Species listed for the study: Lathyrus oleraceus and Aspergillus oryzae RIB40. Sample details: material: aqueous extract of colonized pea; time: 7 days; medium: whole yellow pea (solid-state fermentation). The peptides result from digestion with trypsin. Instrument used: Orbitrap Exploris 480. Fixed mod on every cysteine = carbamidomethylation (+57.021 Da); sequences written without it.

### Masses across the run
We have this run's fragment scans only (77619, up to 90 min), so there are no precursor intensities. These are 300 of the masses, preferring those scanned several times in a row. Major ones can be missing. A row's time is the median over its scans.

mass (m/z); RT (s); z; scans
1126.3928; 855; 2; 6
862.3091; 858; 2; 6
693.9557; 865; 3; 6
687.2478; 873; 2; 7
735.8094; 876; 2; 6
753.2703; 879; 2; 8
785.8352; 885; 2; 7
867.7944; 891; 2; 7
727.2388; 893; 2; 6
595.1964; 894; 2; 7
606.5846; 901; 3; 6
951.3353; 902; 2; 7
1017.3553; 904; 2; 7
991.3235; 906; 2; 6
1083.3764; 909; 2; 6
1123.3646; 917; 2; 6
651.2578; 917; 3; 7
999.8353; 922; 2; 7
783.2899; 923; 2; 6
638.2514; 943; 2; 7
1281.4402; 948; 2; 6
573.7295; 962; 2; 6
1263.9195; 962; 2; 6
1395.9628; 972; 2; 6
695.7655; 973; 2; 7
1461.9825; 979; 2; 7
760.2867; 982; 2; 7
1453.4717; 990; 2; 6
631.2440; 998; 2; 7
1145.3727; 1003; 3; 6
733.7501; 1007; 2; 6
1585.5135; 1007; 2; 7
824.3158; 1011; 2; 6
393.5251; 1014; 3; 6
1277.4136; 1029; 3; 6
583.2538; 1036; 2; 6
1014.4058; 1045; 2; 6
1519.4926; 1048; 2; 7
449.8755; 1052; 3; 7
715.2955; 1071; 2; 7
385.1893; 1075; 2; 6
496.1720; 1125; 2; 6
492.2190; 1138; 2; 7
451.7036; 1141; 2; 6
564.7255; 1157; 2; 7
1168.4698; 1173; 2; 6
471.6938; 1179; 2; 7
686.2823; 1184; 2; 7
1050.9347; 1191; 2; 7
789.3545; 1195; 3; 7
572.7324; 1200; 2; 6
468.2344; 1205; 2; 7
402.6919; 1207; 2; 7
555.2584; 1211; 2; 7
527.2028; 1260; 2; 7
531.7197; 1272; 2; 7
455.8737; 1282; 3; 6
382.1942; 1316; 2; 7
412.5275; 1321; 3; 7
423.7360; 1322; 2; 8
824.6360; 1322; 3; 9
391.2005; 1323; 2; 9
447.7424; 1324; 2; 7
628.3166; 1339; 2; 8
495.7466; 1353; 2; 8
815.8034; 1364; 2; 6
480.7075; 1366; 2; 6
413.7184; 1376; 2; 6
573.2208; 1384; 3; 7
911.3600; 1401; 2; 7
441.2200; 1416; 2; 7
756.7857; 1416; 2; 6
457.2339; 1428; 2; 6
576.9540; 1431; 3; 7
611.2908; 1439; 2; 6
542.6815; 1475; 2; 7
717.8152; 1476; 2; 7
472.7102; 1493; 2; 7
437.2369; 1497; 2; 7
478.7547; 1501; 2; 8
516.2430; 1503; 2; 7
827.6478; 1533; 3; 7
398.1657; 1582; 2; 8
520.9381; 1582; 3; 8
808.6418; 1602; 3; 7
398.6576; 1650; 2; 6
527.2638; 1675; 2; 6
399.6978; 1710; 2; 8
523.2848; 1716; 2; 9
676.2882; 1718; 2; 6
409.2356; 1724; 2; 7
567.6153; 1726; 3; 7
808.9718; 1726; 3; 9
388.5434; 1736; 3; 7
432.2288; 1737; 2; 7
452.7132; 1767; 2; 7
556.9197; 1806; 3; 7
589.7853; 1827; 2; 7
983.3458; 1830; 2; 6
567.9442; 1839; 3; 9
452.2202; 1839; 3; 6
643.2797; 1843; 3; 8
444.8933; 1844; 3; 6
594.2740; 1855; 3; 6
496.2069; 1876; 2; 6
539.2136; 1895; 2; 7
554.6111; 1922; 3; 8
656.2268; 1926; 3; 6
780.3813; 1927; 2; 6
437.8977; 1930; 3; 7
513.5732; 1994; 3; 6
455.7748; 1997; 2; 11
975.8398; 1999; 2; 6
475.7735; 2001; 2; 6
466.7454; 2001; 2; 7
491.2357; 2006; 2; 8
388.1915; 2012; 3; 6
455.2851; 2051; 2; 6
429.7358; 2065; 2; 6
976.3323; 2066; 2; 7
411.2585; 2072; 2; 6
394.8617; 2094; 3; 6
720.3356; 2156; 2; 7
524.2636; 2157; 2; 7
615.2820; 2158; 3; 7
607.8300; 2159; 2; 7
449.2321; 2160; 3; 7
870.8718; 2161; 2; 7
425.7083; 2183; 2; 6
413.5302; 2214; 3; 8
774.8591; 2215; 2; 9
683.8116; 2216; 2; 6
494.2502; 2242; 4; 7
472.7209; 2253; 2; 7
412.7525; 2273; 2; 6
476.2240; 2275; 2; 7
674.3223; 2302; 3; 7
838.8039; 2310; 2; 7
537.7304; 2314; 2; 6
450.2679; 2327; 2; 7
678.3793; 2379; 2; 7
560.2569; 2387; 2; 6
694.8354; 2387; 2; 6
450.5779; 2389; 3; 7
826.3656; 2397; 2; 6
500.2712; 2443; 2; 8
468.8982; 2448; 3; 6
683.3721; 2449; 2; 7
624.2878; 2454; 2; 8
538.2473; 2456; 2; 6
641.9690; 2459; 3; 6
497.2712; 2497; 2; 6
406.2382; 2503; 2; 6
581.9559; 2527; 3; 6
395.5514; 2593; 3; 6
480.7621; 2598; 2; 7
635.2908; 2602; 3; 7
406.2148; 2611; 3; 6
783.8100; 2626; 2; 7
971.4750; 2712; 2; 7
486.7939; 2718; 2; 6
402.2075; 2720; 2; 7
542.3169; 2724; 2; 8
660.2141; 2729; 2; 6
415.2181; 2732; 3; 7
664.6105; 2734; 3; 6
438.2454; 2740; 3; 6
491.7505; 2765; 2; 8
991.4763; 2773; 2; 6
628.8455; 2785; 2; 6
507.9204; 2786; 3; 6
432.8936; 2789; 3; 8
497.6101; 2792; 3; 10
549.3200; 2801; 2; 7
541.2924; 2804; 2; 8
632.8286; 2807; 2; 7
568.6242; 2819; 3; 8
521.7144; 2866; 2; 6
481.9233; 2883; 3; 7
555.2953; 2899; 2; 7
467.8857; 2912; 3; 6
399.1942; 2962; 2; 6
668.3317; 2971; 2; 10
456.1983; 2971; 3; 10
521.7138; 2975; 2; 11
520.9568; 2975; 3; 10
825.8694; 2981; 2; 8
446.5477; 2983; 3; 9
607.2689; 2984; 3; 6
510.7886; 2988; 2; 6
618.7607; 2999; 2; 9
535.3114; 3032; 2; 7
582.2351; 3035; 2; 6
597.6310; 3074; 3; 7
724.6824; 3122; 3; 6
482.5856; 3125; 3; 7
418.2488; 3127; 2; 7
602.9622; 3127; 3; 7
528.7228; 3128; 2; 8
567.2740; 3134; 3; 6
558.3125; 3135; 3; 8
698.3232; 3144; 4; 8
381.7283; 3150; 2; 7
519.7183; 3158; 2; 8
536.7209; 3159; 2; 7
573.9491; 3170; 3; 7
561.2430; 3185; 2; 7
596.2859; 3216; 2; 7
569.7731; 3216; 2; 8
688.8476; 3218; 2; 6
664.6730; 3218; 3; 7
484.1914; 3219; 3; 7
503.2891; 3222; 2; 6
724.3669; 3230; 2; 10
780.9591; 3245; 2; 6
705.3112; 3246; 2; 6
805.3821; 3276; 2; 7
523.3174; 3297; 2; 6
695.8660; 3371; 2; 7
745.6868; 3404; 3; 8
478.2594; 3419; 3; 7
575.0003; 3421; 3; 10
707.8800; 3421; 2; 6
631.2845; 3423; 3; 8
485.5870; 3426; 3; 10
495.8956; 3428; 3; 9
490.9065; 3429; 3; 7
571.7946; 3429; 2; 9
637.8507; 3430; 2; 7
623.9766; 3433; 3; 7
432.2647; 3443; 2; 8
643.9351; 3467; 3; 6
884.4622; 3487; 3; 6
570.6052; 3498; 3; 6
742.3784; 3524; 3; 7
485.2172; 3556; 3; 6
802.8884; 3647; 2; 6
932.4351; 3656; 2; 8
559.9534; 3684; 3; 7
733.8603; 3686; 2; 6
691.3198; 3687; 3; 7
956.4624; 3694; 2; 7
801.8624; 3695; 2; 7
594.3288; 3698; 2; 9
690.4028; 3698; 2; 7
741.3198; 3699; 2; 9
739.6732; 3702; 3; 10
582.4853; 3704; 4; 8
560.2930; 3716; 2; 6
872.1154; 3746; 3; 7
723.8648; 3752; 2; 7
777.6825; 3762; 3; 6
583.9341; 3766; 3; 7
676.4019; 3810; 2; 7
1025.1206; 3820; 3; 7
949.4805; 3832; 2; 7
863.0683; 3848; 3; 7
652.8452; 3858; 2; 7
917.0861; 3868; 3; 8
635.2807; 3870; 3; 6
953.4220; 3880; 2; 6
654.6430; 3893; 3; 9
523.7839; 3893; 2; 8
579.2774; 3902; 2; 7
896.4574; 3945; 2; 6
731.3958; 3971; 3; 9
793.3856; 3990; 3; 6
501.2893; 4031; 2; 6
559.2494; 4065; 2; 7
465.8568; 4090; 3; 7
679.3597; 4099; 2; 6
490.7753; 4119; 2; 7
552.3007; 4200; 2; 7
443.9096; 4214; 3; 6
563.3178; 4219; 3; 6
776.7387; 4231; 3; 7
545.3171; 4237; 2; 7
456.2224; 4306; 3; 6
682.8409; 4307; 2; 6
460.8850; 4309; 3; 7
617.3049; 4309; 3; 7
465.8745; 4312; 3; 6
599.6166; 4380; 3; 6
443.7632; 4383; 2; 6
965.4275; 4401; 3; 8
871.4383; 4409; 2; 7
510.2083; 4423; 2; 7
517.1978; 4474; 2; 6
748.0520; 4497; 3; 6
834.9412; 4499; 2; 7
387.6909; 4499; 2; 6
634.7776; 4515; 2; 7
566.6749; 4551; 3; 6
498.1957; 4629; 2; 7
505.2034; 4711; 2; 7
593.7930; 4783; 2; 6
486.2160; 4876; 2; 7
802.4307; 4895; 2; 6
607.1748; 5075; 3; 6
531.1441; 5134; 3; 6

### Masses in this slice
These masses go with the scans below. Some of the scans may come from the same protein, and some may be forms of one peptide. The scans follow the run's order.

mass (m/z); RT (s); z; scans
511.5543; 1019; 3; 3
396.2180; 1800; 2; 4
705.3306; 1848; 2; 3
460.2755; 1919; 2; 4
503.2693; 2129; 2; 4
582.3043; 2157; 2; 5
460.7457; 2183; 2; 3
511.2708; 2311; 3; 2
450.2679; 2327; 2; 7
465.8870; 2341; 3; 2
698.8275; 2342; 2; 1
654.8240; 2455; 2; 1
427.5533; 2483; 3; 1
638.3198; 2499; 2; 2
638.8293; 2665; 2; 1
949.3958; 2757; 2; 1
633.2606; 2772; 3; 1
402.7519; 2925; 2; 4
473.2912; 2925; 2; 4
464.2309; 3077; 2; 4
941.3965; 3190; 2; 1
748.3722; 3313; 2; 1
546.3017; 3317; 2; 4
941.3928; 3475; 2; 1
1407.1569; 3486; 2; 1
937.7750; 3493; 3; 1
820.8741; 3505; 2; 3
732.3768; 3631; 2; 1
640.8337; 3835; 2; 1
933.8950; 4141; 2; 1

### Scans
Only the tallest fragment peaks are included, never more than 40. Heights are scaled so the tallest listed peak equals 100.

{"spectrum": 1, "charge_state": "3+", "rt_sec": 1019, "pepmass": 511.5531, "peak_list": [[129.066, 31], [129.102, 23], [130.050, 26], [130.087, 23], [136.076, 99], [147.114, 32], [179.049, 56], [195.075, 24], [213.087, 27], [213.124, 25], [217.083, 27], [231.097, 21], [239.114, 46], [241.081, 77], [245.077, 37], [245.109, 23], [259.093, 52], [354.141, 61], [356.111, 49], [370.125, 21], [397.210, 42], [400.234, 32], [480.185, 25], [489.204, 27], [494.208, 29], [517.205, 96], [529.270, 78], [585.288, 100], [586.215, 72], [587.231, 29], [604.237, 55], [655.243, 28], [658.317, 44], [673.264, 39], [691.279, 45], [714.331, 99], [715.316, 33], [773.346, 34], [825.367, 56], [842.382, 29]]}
Matched peaks: 585.29 [y5], 714.33 [y6], 136.08 [imm. Y], 517.21 [b4], 354.14 [b3], 825.37 [y7-NH3], 604.24 [b5], 239.11 [b2], 397.21 [y3], 673.26 [b6-H2O], 147.11 [y1], 842.38 [y7], 217.08 [TD internal], 129.10 [y1-H2O], 130.09 [y1-NH3]
Best hit: HTDYSSQESTSYK (0.99)

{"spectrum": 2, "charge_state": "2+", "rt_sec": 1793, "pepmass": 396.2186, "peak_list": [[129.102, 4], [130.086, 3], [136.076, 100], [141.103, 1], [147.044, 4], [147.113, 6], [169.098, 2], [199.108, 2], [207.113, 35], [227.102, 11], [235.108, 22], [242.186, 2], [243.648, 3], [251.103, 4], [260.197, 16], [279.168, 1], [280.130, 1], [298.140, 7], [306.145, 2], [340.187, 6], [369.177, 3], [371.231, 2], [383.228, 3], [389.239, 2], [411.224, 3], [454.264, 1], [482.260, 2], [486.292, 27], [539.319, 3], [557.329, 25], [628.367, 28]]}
Matched peaks: 136.08 [imm. Y], 207.11 [a2], 628.37 [y6], 486.29 [y4], 557.33 [y5], 235.11 [b2], 260.20 [y2], 227.10 [PE internal], 298.14 [APE internal], 340.19 [PEI internal], 147.11 [y1], 129.10 [y1-H2O], 369.18 [AAPE internal], 411.22 [APEI internal], 539.32 [y5-H2O], 243.65 [y4++], 130.09 [y1-NH3], 169.10 [AP internal], 371.23 [y3-H2O], 389.24 [y3], 242.19 [y2-H2O], 199.11 [PE-CO internal], 306.15 [b3], 279.17 [y5++], 280.13 [APE-H2O internal], 141.10 [AP-CO internal]
Best hit: YAAPEIK (0.99)

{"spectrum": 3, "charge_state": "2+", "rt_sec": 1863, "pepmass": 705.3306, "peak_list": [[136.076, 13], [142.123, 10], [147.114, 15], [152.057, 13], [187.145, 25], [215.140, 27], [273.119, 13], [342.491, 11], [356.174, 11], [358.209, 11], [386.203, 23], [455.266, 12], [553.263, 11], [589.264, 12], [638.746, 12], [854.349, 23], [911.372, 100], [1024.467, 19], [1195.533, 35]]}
Matched peaks: 911.37 [y8], 1195.53 [y11], 215.14 [b2], 187.15 [a2], 386.20 [b4], 854.35 [y7], 1024.47 [y9], 147.11 [y1], 136.08 [imm. Y], 273.12 [TGN internal], 589.26 [y11-H2O++], 553.26 [y4], 358.21 [a4]
Best hit: LTGNLGGEDYQDK (0.99)

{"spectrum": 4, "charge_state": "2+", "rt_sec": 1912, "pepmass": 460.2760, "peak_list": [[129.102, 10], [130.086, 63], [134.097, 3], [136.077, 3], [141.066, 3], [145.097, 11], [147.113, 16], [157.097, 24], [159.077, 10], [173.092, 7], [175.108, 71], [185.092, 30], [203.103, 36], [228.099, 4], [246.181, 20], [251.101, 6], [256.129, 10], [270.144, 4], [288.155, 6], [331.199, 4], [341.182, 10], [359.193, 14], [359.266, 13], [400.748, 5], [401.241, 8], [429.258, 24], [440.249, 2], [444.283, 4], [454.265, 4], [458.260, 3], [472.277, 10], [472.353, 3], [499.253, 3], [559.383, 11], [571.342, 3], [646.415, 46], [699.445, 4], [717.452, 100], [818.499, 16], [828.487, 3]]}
Matched peaks: 717.45 [y7], 175.11 [a2], 130.09 [y1-NH3], 646.42 [y6], 203.10 [b2], 185.09 [b2-H2O], 246.18 [y2], 818.50 [y8], 147.11 [y1], 359.19 [ASSI internal], 359.27 [y3], 559.38 [y5], 145.10 [TA-CO internal], 159.08 [AS internal], 129.10 [y1-H2O], 256.13 [b3-H2O], 401.24 [y8-NH3++], 173.09 [TA internal], 288.16 [SSI internal], 400.75 [y8-H2O++], 270.14 [SSI-H2O internal], 699.45 [y7-H2O], 141.07 [AS-H2O internal], 472.35 [y4]
Best hit: TTASSIIVK (0.99)

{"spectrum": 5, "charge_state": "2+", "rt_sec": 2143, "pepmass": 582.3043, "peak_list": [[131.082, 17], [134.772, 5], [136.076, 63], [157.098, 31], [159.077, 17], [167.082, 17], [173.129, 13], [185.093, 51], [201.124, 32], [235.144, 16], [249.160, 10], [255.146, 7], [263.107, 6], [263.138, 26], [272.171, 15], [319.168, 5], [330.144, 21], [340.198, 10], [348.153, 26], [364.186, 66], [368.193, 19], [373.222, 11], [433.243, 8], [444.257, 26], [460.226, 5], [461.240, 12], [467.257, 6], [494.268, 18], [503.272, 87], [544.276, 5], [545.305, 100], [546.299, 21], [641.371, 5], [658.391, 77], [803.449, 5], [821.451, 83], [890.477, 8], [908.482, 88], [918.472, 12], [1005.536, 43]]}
Matched peaks: 545.31 [y5], 908.48 [y8], 503.27 [y9++], 821.45 [y7], 658.39 [y6], 364.19 [SYL internal], 136.08 [imm. Y], 185.09 [SP internal], 1005.54 [y9], 157.10 [SP-CO internal], 348.15 [PSY internal], 444.26 [y4], 330.14 [PSY-H2O internal], 494.27 [y9-H2O++], 159.08 [b2], 167.08 [SP-H2O internal], 131.08 [a2], 272.17 [y2], 461.24 [PSYL internal], 373.22 [y3], 890.48 [y8-H2O], 255.15 [y2-NH3], 803.45 [y7-H2O]
Best hit: ASPSYLTATPR (0.99)

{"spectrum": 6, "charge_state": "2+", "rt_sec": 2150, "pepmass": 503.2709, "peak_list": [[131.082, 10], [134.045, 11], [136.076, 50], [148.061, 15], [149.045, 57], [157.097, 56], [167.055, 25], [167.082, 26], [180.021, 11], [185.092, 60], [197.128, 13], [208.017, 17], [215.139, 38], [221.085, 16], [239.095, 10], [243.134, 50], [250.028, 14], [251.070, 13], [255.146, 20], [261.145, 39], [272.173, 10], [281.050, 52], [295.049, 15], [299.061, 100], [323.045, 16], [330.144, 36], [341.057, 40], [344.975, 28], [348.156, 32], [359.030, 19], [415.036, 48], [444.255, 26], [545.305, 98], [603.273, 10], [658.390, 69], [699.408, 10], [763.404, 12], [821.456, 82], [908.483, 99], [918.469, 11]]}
Relative to scan 5, the neutral mass is about 158.07 Da lighter. Recurring here: scan 5's y2, y4, y5, y6, y7 and y8.
Matched peaks: 908.48 [y8], 545.31 [y5], 821.46 [y7], 658.39 [y6], 185.09 [b2], 157.10 [a2], 136.08 [imm. Y], 215.14 [LT internal], 330.14 [b3-H2O], 348.16 [b3], 167.08 [b2-H2O], 444.26 [y4], 255.15 [y2-NH3], 197.13 [LT-H2O internal], 272.17 [y2]
Best hit: PSYLTATPR (0.99)

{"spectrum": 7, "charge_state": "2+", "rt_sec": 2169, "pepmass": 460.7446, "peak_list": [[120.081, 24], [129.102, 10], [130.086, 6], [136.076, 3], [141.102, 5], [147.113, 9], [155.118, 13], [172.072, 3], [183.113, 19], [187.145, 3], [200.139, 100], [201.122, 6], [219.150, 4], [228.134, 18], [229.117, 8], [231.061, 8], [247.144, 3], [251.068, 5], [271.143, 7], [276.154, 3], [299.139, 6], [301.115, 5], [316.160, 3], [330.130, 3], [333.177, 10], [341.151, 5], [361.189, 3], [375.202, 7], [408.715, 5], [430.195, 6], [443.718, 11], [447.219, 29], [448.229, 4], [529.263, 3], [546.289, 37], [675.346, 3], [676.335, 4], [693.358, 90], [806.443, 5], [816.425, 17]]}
Matched peaks: 200.14 [a2], 693.36 [y6], 546.29 [y5], 447.22 [y4], 120.08 [imm. F], 228.13 [b2], 333.18 [y3], 129.10 [y1-H2O], 147.11 [y1], 375.20 [b3], 430.20 [y4-NH3], 130.09 [y1-NH3], 301.12 [NGE internal], 806.44 [y7], 676.34 [y6-NH3], 219.15 [FV-CO internal], 529.26 [y5-NH3], 172.07 [NG internal], 247.14 [FV internal], 276.15 [y2], 361.19 [FVN internal], 675.35 [y6-H2O]
Best hit: NLFVNGEK (0.99)

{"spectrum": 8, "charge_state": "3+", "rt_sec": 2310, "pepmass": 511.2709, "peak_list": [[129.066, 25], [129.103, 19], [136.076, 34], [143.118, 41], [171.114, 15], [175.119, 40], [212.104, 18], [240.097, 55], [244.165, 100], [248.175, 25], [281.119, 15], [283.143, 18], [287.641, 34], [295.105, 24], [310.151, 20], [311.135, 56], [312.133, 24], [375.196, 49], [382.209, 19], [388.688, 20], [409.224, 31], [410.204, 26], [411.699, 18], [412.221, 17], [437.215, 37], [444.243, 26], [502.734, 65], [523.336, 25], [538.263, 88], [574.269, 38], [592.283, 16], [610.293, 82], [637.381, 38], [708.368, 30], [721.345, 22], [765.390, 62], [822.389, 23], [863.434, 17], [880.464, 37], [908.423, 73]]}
Matched peaks: 538.26 [y4], 765.39 [y7], 375.20 [y3], 175.12 [y1], 637.38 [b6], 880.46 [b9], 136.08 [imm. Y], 708.37 [y6], 523.34 [b5], 382.21 [GPLN internal], 863.43 [b9-NH3], 412.22 [b8++]
Best hit: VRGPLNEGGLYAER at M+1 (0.99)

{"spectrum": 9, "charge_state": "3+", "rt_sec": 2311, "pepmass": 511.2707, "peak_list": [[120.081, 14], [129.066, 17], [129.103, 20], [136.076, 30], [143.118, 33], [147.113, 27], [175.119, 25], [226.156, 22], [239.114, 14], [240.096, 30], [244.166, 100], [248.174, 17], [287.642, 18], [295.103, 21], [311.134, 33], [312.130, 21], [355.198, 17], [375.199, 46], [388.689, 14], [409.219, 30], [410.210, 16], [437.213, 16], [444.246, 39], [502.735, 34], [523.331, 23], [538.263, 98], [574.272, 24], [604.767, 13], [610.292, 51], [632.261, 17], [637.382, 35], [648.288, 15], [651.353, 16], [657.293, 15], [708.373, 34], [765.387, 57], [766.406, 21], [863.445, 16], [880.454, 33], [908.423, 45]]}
Matched peaks: 538.26 [y4], 765.39 [y7], 375.20 [y3], 637.38 [b6], 708.37 [y6], 880.45 [b9], 136.08 [imm. Y], 175.12 [y1], 523.33 [b5], 766.41 [b7], 651.35 [y5], 863.45 [b9-NH3]
Best hit: VRGPLNEGGLYAER at M+1 (0.99)

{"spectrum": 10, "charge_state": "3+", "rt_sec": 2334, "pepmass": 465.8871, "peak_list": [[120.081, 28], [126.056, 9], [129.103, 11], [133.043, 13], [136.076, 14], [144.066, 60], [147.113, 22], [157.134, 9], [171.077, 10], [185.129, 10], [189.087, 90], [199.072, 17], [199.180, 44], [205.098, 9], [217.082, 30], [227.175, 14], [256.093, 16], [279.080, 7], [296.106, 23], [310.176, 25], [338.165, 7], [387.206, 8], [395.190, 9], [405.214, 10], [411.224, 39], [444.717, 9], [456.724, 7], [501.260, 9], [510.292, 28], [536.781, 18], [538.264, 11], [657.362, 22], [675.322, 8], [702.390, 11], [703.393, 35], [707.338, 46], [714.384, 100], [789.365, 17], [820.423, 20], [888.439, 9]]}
Matched peaks: 120.08 [imm. F], 296.11 [a2], 536.78 [y9++], 789.37 [y6], 136.08 [imm. Y], 133.04 [a1], 538.26 [y4], 888.44 [y7], 501.26 [y8++], 444.72 [y7++], 395.19 [y6++], 675.32 [y5], 338.17 [y5++]
Best hit: CYALVNHEFSR (0.99)
Probable co-eluting peptide: DTGFVTYK/2 at m/z 465.73, with 147.11 [y1], 217.08 [b2], 310.18 [y2], 411.22 [y3], 510.29 [y4], 657.36 [y5], 714.38 [y6]

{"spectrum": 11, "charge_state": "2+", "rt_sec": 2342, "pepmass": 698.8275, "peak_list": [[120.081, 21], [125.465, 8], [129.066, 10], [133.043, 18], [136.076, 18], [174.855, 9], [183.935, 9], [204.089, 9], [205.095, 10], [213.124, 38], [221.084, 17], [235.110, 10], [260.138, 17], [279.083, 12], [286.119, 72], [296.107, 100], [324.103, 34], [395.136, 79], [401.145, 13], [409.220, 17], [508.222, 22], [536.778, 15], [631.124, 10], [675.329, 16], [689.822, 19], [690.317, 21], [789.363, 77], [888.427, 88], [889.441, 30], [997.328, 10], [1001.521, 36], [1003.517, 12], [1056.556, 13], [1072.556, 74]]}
Matched peaks: 296.11 [a2], 888.43 [y7], 395.14 [b3], 789.36 [y6], 1072.56 [y9], 1001.52 [y8], 324.10 [b2], 508.22 [b4], 690.32 [p-NH3++ isotope], 120.08 [imm. F], 689.82 [p-NH3++], 136.08 [imm. Y], 133.04 [a1], 409.22 [y3], 675.33 [y5], 536.78 [y9++], 235.11 [YA internal]
Best hit: CYALVNHEFSR at M+1 (0.99)

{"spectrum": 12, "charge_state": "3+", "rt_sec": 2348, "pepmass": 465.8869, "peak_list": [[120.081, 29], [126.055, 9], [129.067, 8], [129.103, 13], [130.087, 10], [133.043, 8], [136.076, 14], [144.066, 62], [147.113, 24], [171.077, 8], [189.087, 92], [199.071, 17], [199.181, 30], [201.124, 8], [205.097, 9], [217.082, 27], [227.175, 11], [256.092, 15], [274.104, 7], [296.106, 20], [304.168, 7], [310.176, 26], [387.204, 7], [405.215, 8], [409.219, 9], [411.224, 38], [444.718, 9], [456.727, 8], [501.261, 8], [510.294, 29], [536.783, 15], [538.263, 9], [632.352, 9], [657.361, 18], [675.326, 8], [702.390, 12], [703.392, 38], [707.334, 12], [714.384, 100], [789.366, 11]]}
Same precursor as scan 10 and at about the same time. The peaks in common include scan 10's y4, y5, y6, y7++, y8++ and y9++.
Matched peaks: 120.08 [imm. F], 296.11 [a2], 536.78 [y9++], 136.08 [imm. Y], 789.37 [y6], 409.22 [y3], 444.72 [y7++], 538.26 [y4], 133.04 [a1], 675.33 [y5], 501.26 [y8++]
Best hit: CYALVNHEFSR (0.99)
Probable co-eluting peptide: DTGFVTYK/2 at m/z 465.73, with 147.11 [y1], 217.08 [b2], 274.10 [b3], 310.18 [y2], 411.22 [y3], 510.29 [y4], 657.36 [y5], 714.38 [y6]

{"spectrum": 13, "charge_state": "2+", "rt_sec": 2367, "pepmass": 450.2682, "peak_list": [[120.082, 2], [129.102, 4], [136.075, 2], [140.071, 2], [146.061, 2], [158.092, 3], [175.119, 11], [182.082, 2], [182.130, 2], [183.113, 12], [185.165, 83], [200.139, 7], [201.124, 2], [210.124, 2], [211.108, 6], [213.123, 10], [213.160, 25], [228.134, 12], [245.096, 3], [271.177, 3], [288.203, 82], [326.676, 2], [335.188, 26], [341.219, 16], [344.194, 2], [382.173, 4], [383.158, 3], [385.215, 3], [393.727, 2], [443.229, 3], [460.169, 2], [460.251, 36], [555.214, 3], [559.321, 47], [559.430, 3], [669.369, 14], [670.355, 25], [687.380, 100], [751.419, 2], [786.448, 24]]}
Matched peaks: 687.38 [y6], 185.17 [a2], 288.20 [y2], 559.32 [y5], 460.25 [y4], 335.19 [y6-H2O++], 213.16 [b2], 670.36 [y6-NH3], 786.45 [y7], 341.22 [b3], 669.37 [y6-H2O], 228.13 [VQ internal], 175.12 [y1], 200.14 [VQ-CO internal], 385.22 [y3-H2O], 271.18 [y2-NH3], 443.23 [y4-NH3], 158.09 [y1-NH3], 393.73 [y7++], 344.19 [y6++]
Best hit: IVQVGDLR (0.99)

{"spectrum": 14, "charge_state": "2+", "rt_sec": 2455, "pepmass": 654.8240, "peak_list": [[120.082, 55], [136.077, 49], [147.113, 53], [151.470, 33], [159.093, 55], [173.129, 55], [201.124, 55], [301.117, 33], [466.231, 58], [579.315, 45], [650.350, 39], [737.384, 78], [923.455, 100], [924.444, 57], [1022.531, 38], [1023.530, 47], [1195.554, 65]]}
Matched peaks: 923.46 [y8], 737.38 [y6], 1195.55 [y11], 466.23 [y3], 159.09 [imm. W], 201.12 [b2], 173.13 [a2], 147.11 [y1], 579.32 [y4], 650.35 [y5], 301.12 [GQD internal]
Best hit: LSGQDASAITW(+31.99)K (0.90)

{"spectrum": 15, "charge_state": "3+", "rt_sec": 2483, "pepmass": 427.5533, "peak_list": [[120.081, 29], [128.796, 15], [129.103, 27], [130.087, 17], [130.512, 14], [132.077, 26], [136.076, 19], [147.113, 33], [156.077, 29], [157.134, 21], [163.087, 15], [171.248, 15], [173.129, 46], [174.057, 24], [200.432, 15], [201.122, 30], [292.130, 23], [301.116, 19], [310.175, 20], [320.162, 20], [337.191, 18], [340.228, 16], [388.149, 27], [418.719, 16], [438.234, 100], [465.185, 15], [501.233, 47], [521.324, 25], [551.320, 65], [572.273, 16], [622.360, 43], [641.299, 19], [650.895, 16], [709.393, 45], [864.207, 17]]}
Relative to scan 14, this peptide measures about 28.00 Da lighter. Shared peaks include scan 14's b2 and y1. Moved by the same mass: that scan's y3 to 438.23, y4 to 551.32, y5 to 622.36, y6 to 709.39.
Matched peaks: 438.23 [y3], 551.32 [y4], 501.23 [b5], 173.13 [a2], 709.39 [y6], 622.36 [y5], 147.11 [y1], 201.12 [b2], 388.15 [SGQD internal], 129.10 [y1-H2O], 292.13 [TW(+3.99) internal], 320.16 [y2-NH3], 641.30 [b7-H2O], 301.12 [GQD internal], 337.19 [y2], 130.09 [y1-NH3], 572.27 [b6]
Best hit: LSGQDASAITW(+3.99)K (0.90)

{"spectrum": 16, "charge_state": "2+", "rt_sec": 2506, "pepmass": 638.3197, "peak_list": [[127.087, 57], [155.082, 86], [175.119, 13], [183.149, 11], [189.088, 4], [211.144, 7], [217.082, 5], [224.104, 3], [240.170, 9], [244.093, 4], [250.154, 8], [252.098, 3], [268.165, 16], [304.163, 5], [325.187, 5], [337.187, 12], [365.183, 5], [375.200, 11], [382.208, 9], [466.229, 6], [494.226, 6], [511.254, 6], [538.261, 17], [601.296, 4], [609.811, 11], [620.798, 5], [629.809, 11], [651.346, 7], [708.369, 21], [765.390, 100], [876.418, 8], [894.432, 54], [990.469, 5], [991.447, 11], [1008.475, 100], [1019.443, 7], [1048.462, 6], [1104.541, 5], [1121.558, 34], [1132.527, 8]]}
Matched peaks: 765.39 [y7], 1008.48 [y9], 155.08 [b2], 127.09 [a2], 894.43 [y8], 1121.56 [y10], 708.37 [y6], 538.26 [y4], 268.17 [b3], 175.12 [y1], 991.45 [y9-NH3], 629.81 [p-NH3++], 375.20 [y3], 183.15 [PL-CO internal], 609.81 [y11++], 240.17 [a3], 382.21 [b4], 876.42 [y8-H2O], 250.15 [b3-H2O], 651.35 [y5], 211.14 [PL internal], 494.23 [b5-NH3], 511.25 [b5], 325.19 [PLN internal], 365.18 [b4-NH3], 990.47 [y9-H2O], 304.16 [y2], 1104.54 [y10-NH3], 244.09 [NE internal], 601.30 [y11-NH3++]
Best hit: GPLNEGGLYAER (0.99)

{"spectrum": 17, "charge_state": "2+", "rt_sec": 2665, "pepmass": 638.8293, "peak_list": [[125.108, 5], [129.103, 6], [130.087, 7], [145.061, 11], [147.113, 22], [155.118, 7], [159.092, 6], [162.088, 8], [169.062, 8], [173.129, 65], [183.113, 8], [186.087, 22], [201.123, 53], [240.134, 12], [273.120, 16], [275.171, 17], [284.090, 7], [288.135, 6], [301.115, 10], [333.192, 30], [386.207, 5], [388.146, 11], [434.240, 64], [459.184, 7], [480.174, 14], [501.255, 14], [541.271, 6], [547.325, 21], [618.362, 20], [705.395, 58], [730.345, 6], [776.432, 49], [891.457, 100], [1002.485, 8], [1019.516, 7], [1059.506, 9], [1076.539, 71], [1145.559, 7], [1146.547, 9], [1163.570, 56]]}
Against scan 15, this peptide measures about 3.99 Da lighter. Shared peaks include scan 15's b2 and y1. Moved by the same mass: that scan's y2 to 333.19, y3 to 434.24, y4 to 547.33, y5 to 618.36, y6 to 705.40.
Matched peaks: 891.46 [y8], 1076.54 [y10], 173.13 [a2], 434.24 [y3], 705.40 [y6], 1163.57 [y11], 201.12 [b2], 776.43 [y7], 333.19 [y2], 186.09 [GQ internal], 147.11 [y1], 547.33 [y4], 618.36 [y5], 273.12 [SGQ internal], 501.26 [y9-H2O++], 240.13 [b3-H2O], 388.15 [SGQD internal], 145.06 [SG internal], 301.12 [GQD internal], 1146.55 [y11-NH3], 1059.51 [y10-NH3], 1002.49 [y9-NH3], 183.11 [b2-H2O], 1019.52 [y9], 130.09 [y1-NH3], 1145.56 [y11-H2O], 159.09 [imm. W], 288.14 [TW internal], 129.10 [y1-H2O], 386.21 [b4]
Best hit: LSGQDASAITWK (0.99)

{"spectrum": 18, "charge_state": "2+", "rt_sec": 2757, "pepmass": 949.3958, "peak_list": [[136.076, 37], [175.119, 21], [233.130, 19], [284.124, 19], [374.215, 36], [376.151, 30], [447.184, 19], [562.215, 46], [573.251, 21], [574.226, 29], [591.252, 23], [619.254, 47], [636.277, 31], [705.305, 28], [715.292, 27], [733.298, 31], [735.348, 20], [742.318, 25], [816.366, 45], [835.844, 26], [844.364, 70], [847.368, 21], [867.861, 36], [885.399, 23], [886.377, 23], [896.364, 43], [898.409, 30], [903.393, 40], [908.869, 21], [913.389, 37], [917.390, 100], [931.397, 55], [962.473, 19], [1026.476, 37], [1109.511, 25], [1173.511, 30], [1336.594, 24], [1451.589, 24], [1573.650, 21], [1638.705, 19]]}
Matched peaks: 917.39 [p-CH4SO++], 619.25 [y5-NH3], 562.22 [b5], 136.08 [imm. Y], 1026.48 [y8], 374.22 [y3], 867.86 [y14++], 636.28 [y5], 1173.51 [y9], 376.15 [b3], 898.41 [y7], 1109.51 [y9-CH4SO], 1451.59 [y11], 175.12 [y1], 1573.65 [y13-CH4SO], 735.35 [y6], 233.13 [a2], 284.12 [PDA internal], 447.18 [b4], 962.47 [y8-CH4SO]
Best hit: YPDADYM(+15.99)QYVM(+15.99)DQAR (0.90)

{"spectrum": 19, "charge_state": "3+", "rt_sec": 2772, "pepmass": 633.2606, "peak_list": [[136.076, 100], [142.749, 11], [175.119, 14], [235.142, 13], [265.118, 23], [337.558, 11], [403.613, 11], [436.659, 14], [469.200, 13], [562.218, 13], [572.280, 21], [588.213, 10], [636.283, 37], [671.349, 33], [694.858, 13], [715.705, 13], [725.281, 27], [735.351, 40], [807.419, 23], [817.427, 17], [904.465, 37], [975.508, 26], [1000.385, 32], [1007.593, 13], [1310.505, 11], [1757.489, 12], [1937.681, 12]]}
Same neutral mass as scan 18, in a different charge state and at about the same time. Recurring here: that scan's b5, y1, y5 and y6.
Matched peaks: 136.08 [imm. Y], 735.35 [y6], 636.28 [y5], 671.35 [y6-CH4SO], 1000.39 [b8], 725.28 [b6], 572.28 [y5-CH4SO], 175.12 [y1], 562.22 [b5]
Best hit: YPDADYM(+15.99)QYVM(+15.99)DQAR (0.90)

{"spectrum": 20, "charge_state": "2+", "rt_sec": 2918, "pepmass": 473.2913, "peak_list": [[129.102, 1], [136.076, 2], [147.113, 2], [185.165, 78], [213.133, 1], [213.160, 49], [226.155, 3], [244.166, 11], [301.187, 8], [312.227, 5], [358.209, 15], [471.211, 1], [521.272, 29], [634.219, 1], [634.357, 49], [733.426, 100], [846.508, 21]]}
Matched peaks: 733.43 [y7], 185.17 [a2], 213.16 [b2], 634.36 [y6], 521.27 [y5], 846.51 [y8], 358.21 [y4], 244.17 [y2], 301.19 [y3], 312.23 [b3], 226.16 [y2-H2O], 147.11 [y1], 136.08 [imm. Y], 129.10 [y1-H2O]
Best hit: VLVLYGGPK (0.99)

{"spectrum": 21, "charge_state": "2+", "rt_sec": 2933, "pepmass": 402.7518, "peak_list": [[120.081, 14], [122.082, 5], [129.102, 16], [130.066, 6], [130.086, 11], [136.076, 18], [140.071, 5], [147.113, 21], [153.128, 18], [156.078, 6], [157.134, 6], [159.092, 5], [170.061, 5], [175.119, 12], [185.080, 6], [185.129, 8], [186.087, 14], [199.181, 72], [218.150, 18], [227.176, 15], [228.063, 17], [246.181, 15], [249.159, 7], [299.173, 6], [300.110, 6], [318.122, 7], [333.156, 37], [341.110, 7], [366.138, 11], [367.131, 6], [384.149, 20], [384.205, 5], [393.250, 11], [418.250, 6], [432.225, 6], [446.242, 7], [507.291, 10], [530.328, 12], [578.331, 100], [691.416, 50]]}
Matched peaks: 578.33 [y5], 199.18 [a2], 691.42 [y6], 333.16 [ANF internal], 147.11 [y1], 129.10 [y1-H2O], 246.18 [y2], 227.18 [b2], 186.09 [AN internal], 120.08 [imm. F], 393.25 [y3], 130.09 [y1-NH3], 507.29 [y4], 185.13 [LA internal], 446.24 [LANF internal], 432.23 [ANFV internal], 299.17 [LAN internal], 157.13 [LA-CO internal]
Best hit: LLANFVK (0.99)

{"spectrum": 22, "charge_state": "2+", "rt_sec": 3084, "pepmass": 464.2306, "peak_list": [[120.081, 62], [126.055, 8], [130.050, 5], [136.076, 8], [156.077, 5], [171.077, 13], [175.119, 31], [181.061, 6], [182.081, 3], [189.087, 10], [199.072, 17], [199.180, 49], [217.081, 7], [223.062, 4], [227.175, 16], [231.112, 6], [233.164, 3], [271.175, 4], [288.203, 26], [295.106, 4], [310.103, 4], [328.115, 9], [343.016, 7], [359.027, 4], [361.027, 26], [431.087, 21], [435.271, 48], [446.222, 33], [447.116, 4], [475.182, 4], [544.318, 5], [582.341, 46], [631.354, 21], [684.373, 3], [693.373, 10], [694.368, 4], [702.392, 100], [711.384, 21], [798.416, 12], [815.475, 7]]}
Matched peaks: 120.08 [imm. F], 435.27 [y3], 582.34 [y4], 175.12 [y1], 288.20 [y2], 711.38 [y5], 199.07 [b2-H2O], 798.42 [y6], 693.37 [y5-H2O], 189.09 [a2], 328.12 [b3-H2O], 217.08 [b2], 475.18 [b4-H2O], 271.18 [y2-NH3]
Best hit: ESEFFIR (0.99)

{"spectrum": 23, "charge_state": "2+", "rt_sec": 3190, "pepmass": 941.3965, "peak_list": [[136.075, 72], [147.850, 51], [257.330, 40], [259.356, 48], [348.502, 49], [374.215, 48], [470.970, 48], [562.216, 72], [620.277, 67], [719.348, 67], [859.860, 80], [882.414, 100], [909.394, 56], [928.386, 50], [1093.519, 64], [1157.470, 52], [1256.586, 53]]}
Compared with scan 18, the neutral mass is about 16.00 Da lighter. The peaks in common include scan 18's b5 and y3. Shifted by that mass, divided by the ion's charge: scan 18's y5 to 620.28, y6 to 719.35, y7 to 882.41, y14++ to 859.86.
Matched peaks: 882.41 [y7], 859.86 [y14++], 562.22 [b5], 136.08 [imm. Y], 719.35 [y6], 620.28 [y5], 909.39 [p-CH4SO++], 374.22 [y3]
Best hit: YPDADYM(+15.99)QYVMDQAR (0.90)

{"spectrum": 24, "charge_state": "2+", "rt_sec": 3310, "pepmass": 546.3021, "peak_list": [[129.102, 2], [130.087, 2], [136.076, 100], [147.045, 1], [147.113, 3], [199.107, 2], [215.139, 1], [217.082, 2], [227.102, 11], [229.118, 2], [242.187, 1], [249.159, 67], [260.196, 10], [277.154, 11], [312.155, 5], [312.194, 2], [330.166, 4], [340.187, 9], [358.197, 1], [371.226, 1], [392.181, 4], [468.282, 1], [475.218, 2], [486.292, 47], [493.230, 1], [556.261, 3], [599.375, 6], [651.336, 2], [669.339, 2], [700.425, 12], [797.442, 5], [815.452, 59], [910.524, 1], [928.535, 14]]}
Matched peaks: 136.08 [imm. Y], 249.16 [a2], 815.45 [y7], 486.29 [y4], 928.54 [y8], 700.43 [y6], 277.15 [b2], 227.10 [PE internal], 260.20 [y2], 340.19 [LPE internal], 599.38 [y5], 312.16 [LDT-H2O internal], 797.44 [y7-H2O], 392.18 [b3], 330.17 [LDT internal], 147.11 [y1], 129.10 [y1-H2O], 217.08 [DT internal], 130.09 [y1-NH3], 475.22 [b4-H2O], 229.12 [LD internal], 312.19 [TLP internal], 199.11 [PE-CO internal], 468.28 [y4-H2O], 910.52 [y8-H2O], 493.23 [b4], 371.23 [y3-H2O], 242.19 [y2-H2O], 215.14 [TL internal]
Best hit: YLDTLPEIK (0.99)

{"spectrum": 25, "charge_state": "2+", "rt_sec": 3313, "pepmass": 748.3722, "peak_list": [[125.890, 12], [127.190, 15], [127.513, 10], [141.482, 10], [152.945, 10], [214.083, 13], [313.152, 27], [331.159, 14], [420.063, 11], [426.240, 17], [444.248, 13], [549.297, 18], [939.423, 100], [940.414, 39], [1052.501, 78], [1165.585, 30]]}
Matched peaks: 939.42 [y8], 1052.50 [y9], 1165.59 [y10], 313.15 [b4-H2O], 549.30 [y5], 426.24 [b5-H2O], 331.16 [b4], 444.25 [b5], 214.08 [b3-H2O]
Best hit: GSSVIIGW(+31.99)DVSSTR (0.40)

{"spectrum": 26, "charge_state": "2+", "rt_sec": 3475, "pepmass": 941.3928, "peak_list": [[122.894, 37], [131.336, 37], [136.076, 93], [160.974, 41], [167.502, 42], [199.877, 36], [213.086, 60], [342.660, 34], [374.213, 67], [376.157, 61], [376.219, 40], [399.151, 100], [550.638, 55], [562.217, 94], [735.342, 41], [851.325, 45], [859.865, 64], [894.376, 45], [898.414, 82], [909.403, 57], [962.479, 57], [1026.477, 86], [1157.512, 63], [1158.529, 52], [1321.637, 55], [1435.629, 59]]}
The same precursor as scan 23, but 5 min later. A modification may sit on another residue here, which would move the fragments between the two sites. Shared peaks include scan 23's b5, y3 and y14++.
Matched peaks: 399.15 [PDAD internal], 562.22 [b5], 136.08 [imm. Y], 1026.48 [y8], 898.41 [y7], 374.21 [y3], 859.87 [y14++], 1157.51 [y9], 376.16 [b3], 213.09 [PD internal], 1435.63 [y11], 909.40 [p-CH4SO++], 962.48 [y8-CH4SO], 735.34 [y6]
Best hit: YPDADYMQYVM(+15.99)DQAR (0.99)

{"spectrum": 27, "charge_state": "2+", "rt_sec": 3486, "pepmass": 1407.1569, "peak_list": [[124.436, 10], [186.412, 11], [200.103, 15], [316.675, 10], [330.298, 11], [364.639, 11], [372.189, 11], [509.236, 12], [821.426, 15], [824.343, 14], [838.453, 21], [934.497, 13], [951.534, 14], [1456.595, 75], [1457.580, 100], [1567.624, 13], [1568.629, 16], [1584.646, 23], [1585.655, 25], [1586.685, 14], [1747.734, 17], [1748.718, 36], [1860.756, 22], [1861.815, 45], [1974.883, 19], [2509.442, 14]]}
Matched peaks: 1457.58 [y13], 1861.82 [y16], 1748.72 [y15], 1585.66 [y14], 838.45 [b9], 1974.88 [y17], 1568.63 [y14-NH3], 200.10 [b2], 821.43 [b9-NH3], 951.53 [b10], 824.34 [y8], 1567.62 [y14-H2O], 934.50 [b10-NH3]
Best hit: AQITNGGPVILYQPEN(+0.98)EYSGGCCGVK at M+1 (0.55); alternatively AQITNGGPVILYQPENEYSGGCCGVK at M+2 (0.30)

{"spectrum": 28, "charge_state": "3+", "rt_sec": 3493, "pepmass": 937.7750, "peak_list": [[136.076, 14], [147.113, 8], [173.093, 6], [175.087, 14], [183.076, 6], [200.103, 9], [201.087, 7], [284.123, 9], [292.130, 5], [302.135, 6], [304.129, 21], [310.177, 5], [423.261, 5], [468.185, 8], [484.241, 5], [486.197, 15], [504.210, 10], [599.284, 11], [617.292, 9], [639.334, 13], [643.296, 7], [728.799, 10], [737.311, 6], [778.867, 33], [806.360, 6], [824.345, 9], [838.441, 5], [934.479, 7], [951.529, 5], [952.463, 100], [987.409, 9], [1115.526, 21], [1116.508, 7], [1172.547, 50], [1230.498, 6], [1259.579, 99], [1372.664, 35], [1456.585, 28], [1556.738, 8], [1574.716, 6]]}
Matched peaks: 1456.59 [y13], 136.08 [imm. Y], 728.80 [y13++], 824.35 [y8], 200.10 [b2], 987.41 [y9], 147.11 [y1], 183.08 [b2-NH3], 737.31 [y7], 1230.50 [y11], 951.53 [b10], 838.44 [b9]
Best hit: AQITNGGPVILYQPENEYSGGCCGVK (0.90)

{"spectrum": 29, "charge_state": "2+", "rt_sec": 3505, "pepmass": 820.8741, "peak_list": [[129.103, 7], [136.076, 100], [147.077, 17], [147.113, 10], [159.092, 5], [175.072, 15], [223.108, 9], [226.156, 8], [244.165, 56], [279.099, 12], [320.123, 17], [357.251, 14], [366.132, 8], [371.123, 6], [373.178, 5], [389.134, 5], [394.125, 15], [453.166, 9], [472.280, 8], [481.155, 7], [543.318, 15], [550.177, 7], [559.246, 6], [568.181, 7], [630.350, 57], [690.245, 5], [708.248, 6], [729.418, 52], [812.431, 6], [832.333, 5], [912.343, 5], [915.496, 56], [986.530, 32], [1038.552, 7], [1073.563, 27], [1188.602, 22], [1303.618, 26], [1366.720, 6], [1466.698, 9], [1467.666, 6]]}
Matched peaks: 136.08 [imm. Y], 630.35 [y6], 244.17 [y2], 915.50 [y8], 729.42 [y7], 986.53 [y9], 1073.56 [y10], 1303.62 [y12], 1188.60 [y11], 320.12 [b3-H2O], 147.08 [a2], 175.07 [b2], 543.32 [y5], 394.13 [YDD internal], 357.25 [y3], 279.10 [YD internal], 147.11 [y1], 1466.70 [y13], 453.17 [b4], 472.28 [y4], 226.16 [y2-H2O], 366.13 [SYD internal], 550.18 [b5-H2O], 129.10 [y1-H2O], 568.18 [b5], 708.25 [b7-H2O], 912.34 [b8], 389.13 [DDSA internal], 159.09 [imm. W]
Best hit: SSYDDSAWVSADLPK (0.99)

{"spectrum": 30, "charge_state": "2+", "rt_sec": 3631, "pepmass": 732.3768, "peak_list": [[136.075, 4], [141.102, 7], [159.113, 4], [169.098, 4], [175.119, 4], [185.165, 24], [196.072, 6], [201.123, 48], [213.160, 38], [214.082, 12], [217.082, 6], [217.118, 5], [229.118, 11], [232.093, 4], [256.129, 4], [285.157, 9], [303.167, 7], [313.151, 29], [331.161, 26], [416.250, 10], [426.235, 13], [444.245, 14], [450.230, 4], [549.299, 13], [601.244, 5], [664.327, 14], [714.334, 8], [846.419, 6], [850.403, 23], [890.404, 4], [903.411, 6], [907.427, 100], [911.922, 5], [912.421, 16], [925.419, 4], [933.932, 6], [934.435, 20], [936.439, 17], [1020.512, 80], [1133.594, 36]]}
Matched peaks: 907.43 [y8], 1020.51 [y9], 213.16 [VI internal], 1133.59 [y10], 313.15 [b4-H2O], 331.16 [b4], 185.17 [VI-CO internal], 850.40 [y7], 444.25 [b5], 664.33 [y6], 426.24 [b5-H2O], 549.30 [y5], 214.08 [b3-H2O], 416.25 [a5], 303.17 [a4], 450.23 [y4], 890.40 [y8-NH3], 232.09 [b3], 175.12 [y1]
Best hit: GSSVIIGWDVSSTR (0.99)

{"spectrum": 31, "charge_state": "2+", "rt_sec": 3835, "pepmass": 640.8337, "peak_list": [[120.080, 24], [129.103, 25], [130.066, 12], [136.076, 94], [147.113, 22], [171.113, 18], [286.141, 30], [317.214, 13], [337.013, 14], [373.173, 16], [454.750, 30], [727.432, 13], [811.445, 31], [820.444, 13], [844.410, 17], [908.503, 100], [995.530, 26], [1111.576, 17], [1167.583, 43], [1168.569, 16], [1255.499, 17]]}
Matched peaks: 908.50 [y8], 1167.58 [y11], 811.45 [y7], 454.75 [y8++], 286.14 [b3], 995.53 [y9], 120.08 [imm. F], 171.11 [b2], 373.17 [b4]
Best hit: IGDSPGSFFVVR (0.90)

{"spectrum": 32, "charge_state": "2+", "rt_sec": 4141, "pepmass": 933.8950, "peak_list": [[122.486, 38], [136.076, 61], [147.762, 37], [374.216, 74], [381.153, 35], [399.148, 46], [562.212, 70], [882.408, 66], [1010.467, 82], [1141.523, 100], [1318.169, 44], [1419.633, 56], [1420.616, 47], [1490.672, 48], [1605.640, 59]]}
Matched peaks: 1141.52 [y9], 1010.47 [y8], 374.22 [y3], 562.21 [b5], 882.41 [y7], 136.08 [imm. Y], 1605.64 [y13], 399.15 [PDAD internal]
Best hit: YPDADYMQYVMDQAR at M+1 (0.90)

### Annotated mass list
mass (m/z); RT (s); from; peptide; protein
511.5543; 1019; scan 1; HTDYSSQESTSYK; lacA
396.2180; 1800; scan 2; YAAPEIK; lacA
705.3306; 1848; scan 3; LTGNLGGEDYQDK; lacA
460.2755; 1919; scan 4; TTASSIIVK; lacA
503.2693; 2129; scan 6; PSYLTATPR; lacA
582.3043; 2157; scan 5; ASPSYLTATPR; lacA
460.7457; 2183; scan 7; NLFVNGEK; lacA
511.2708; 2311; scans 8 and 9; VRGPLNEGGLYAER at M+1; lacA
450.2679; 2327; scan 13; IVQVGDLR; lacA
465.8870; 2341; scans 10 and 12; CYALVNHEFSR; lacA
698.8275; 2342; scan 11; CYALVNHEFSR at M+1; lacA
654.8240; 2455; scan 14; LSGQDASAITW(+31.99)K; lacA
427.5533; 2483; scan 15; LSGQDASAITW(+3.99)K; lacA
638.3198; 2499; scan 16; GPLNEGGLYAER; lacA
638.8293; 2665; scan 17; LSGQDASAITWK; lacA
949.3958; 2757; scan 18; YPDADYM(+15.99)QYVM(+15.99)DQAR; lacA
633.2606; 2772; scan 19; YPDADYM(+15.99)QYVM(+15.99)DQAR; lacA
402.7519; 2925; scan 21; LLANFVK; lacA
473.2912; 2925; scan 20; VLVLYGGPK; lacA
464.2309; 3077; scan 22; ESEFFIR; lacA
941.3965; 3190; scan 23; YPDADYM(+15.99)QYVMDQAR; lacA
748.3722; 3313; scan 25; GSSVIIGW(+31.99)DVSSTR (only a guess); lacA, if the peptide is right
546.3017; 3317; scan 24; YLDTLPEIK; lacA
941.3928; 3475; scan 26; YPDADYMQYVM(+15.99)DQAR; lacA
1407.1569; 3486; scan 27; AQITNGGPVILYQPEN(+0.98)EYSGGCCGVK at M+1 (uncertain); lacA
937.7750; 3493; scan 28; AQITNGGPVILYQPENEYSGGCCGVK; lacA
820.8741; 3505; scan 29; SSYDDSAWVSADLPK; lacA
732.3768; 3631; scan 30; GSSVIIGWDVSSTR; lacA
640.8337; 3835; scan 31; IGDSPGSFFVVR; lacA
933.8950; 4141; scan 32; YPDADYMQYVMDQAR at M+1; lacA

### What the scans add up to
- Scans 1, 2, 3, 4, 5, 6, 7, 8, 9, 10, 11, 12, 13, 14, 15, 16, 17, 18, 19, 20, 21, 22, 23, 24, 26, 27, 28, 29, 30, 31 and 32: 21 peptides of Beta-galactosidase A (lacA, Q2UCU3). These scans cover residues 184-224, 315-325, 384-401, 420-444, 502-510, 539-552, 554-561, 592-600, 638-645, 662-668, 679-702, 740-746 and 824-862 of its 1005 residues. Scan 25 may belong here too.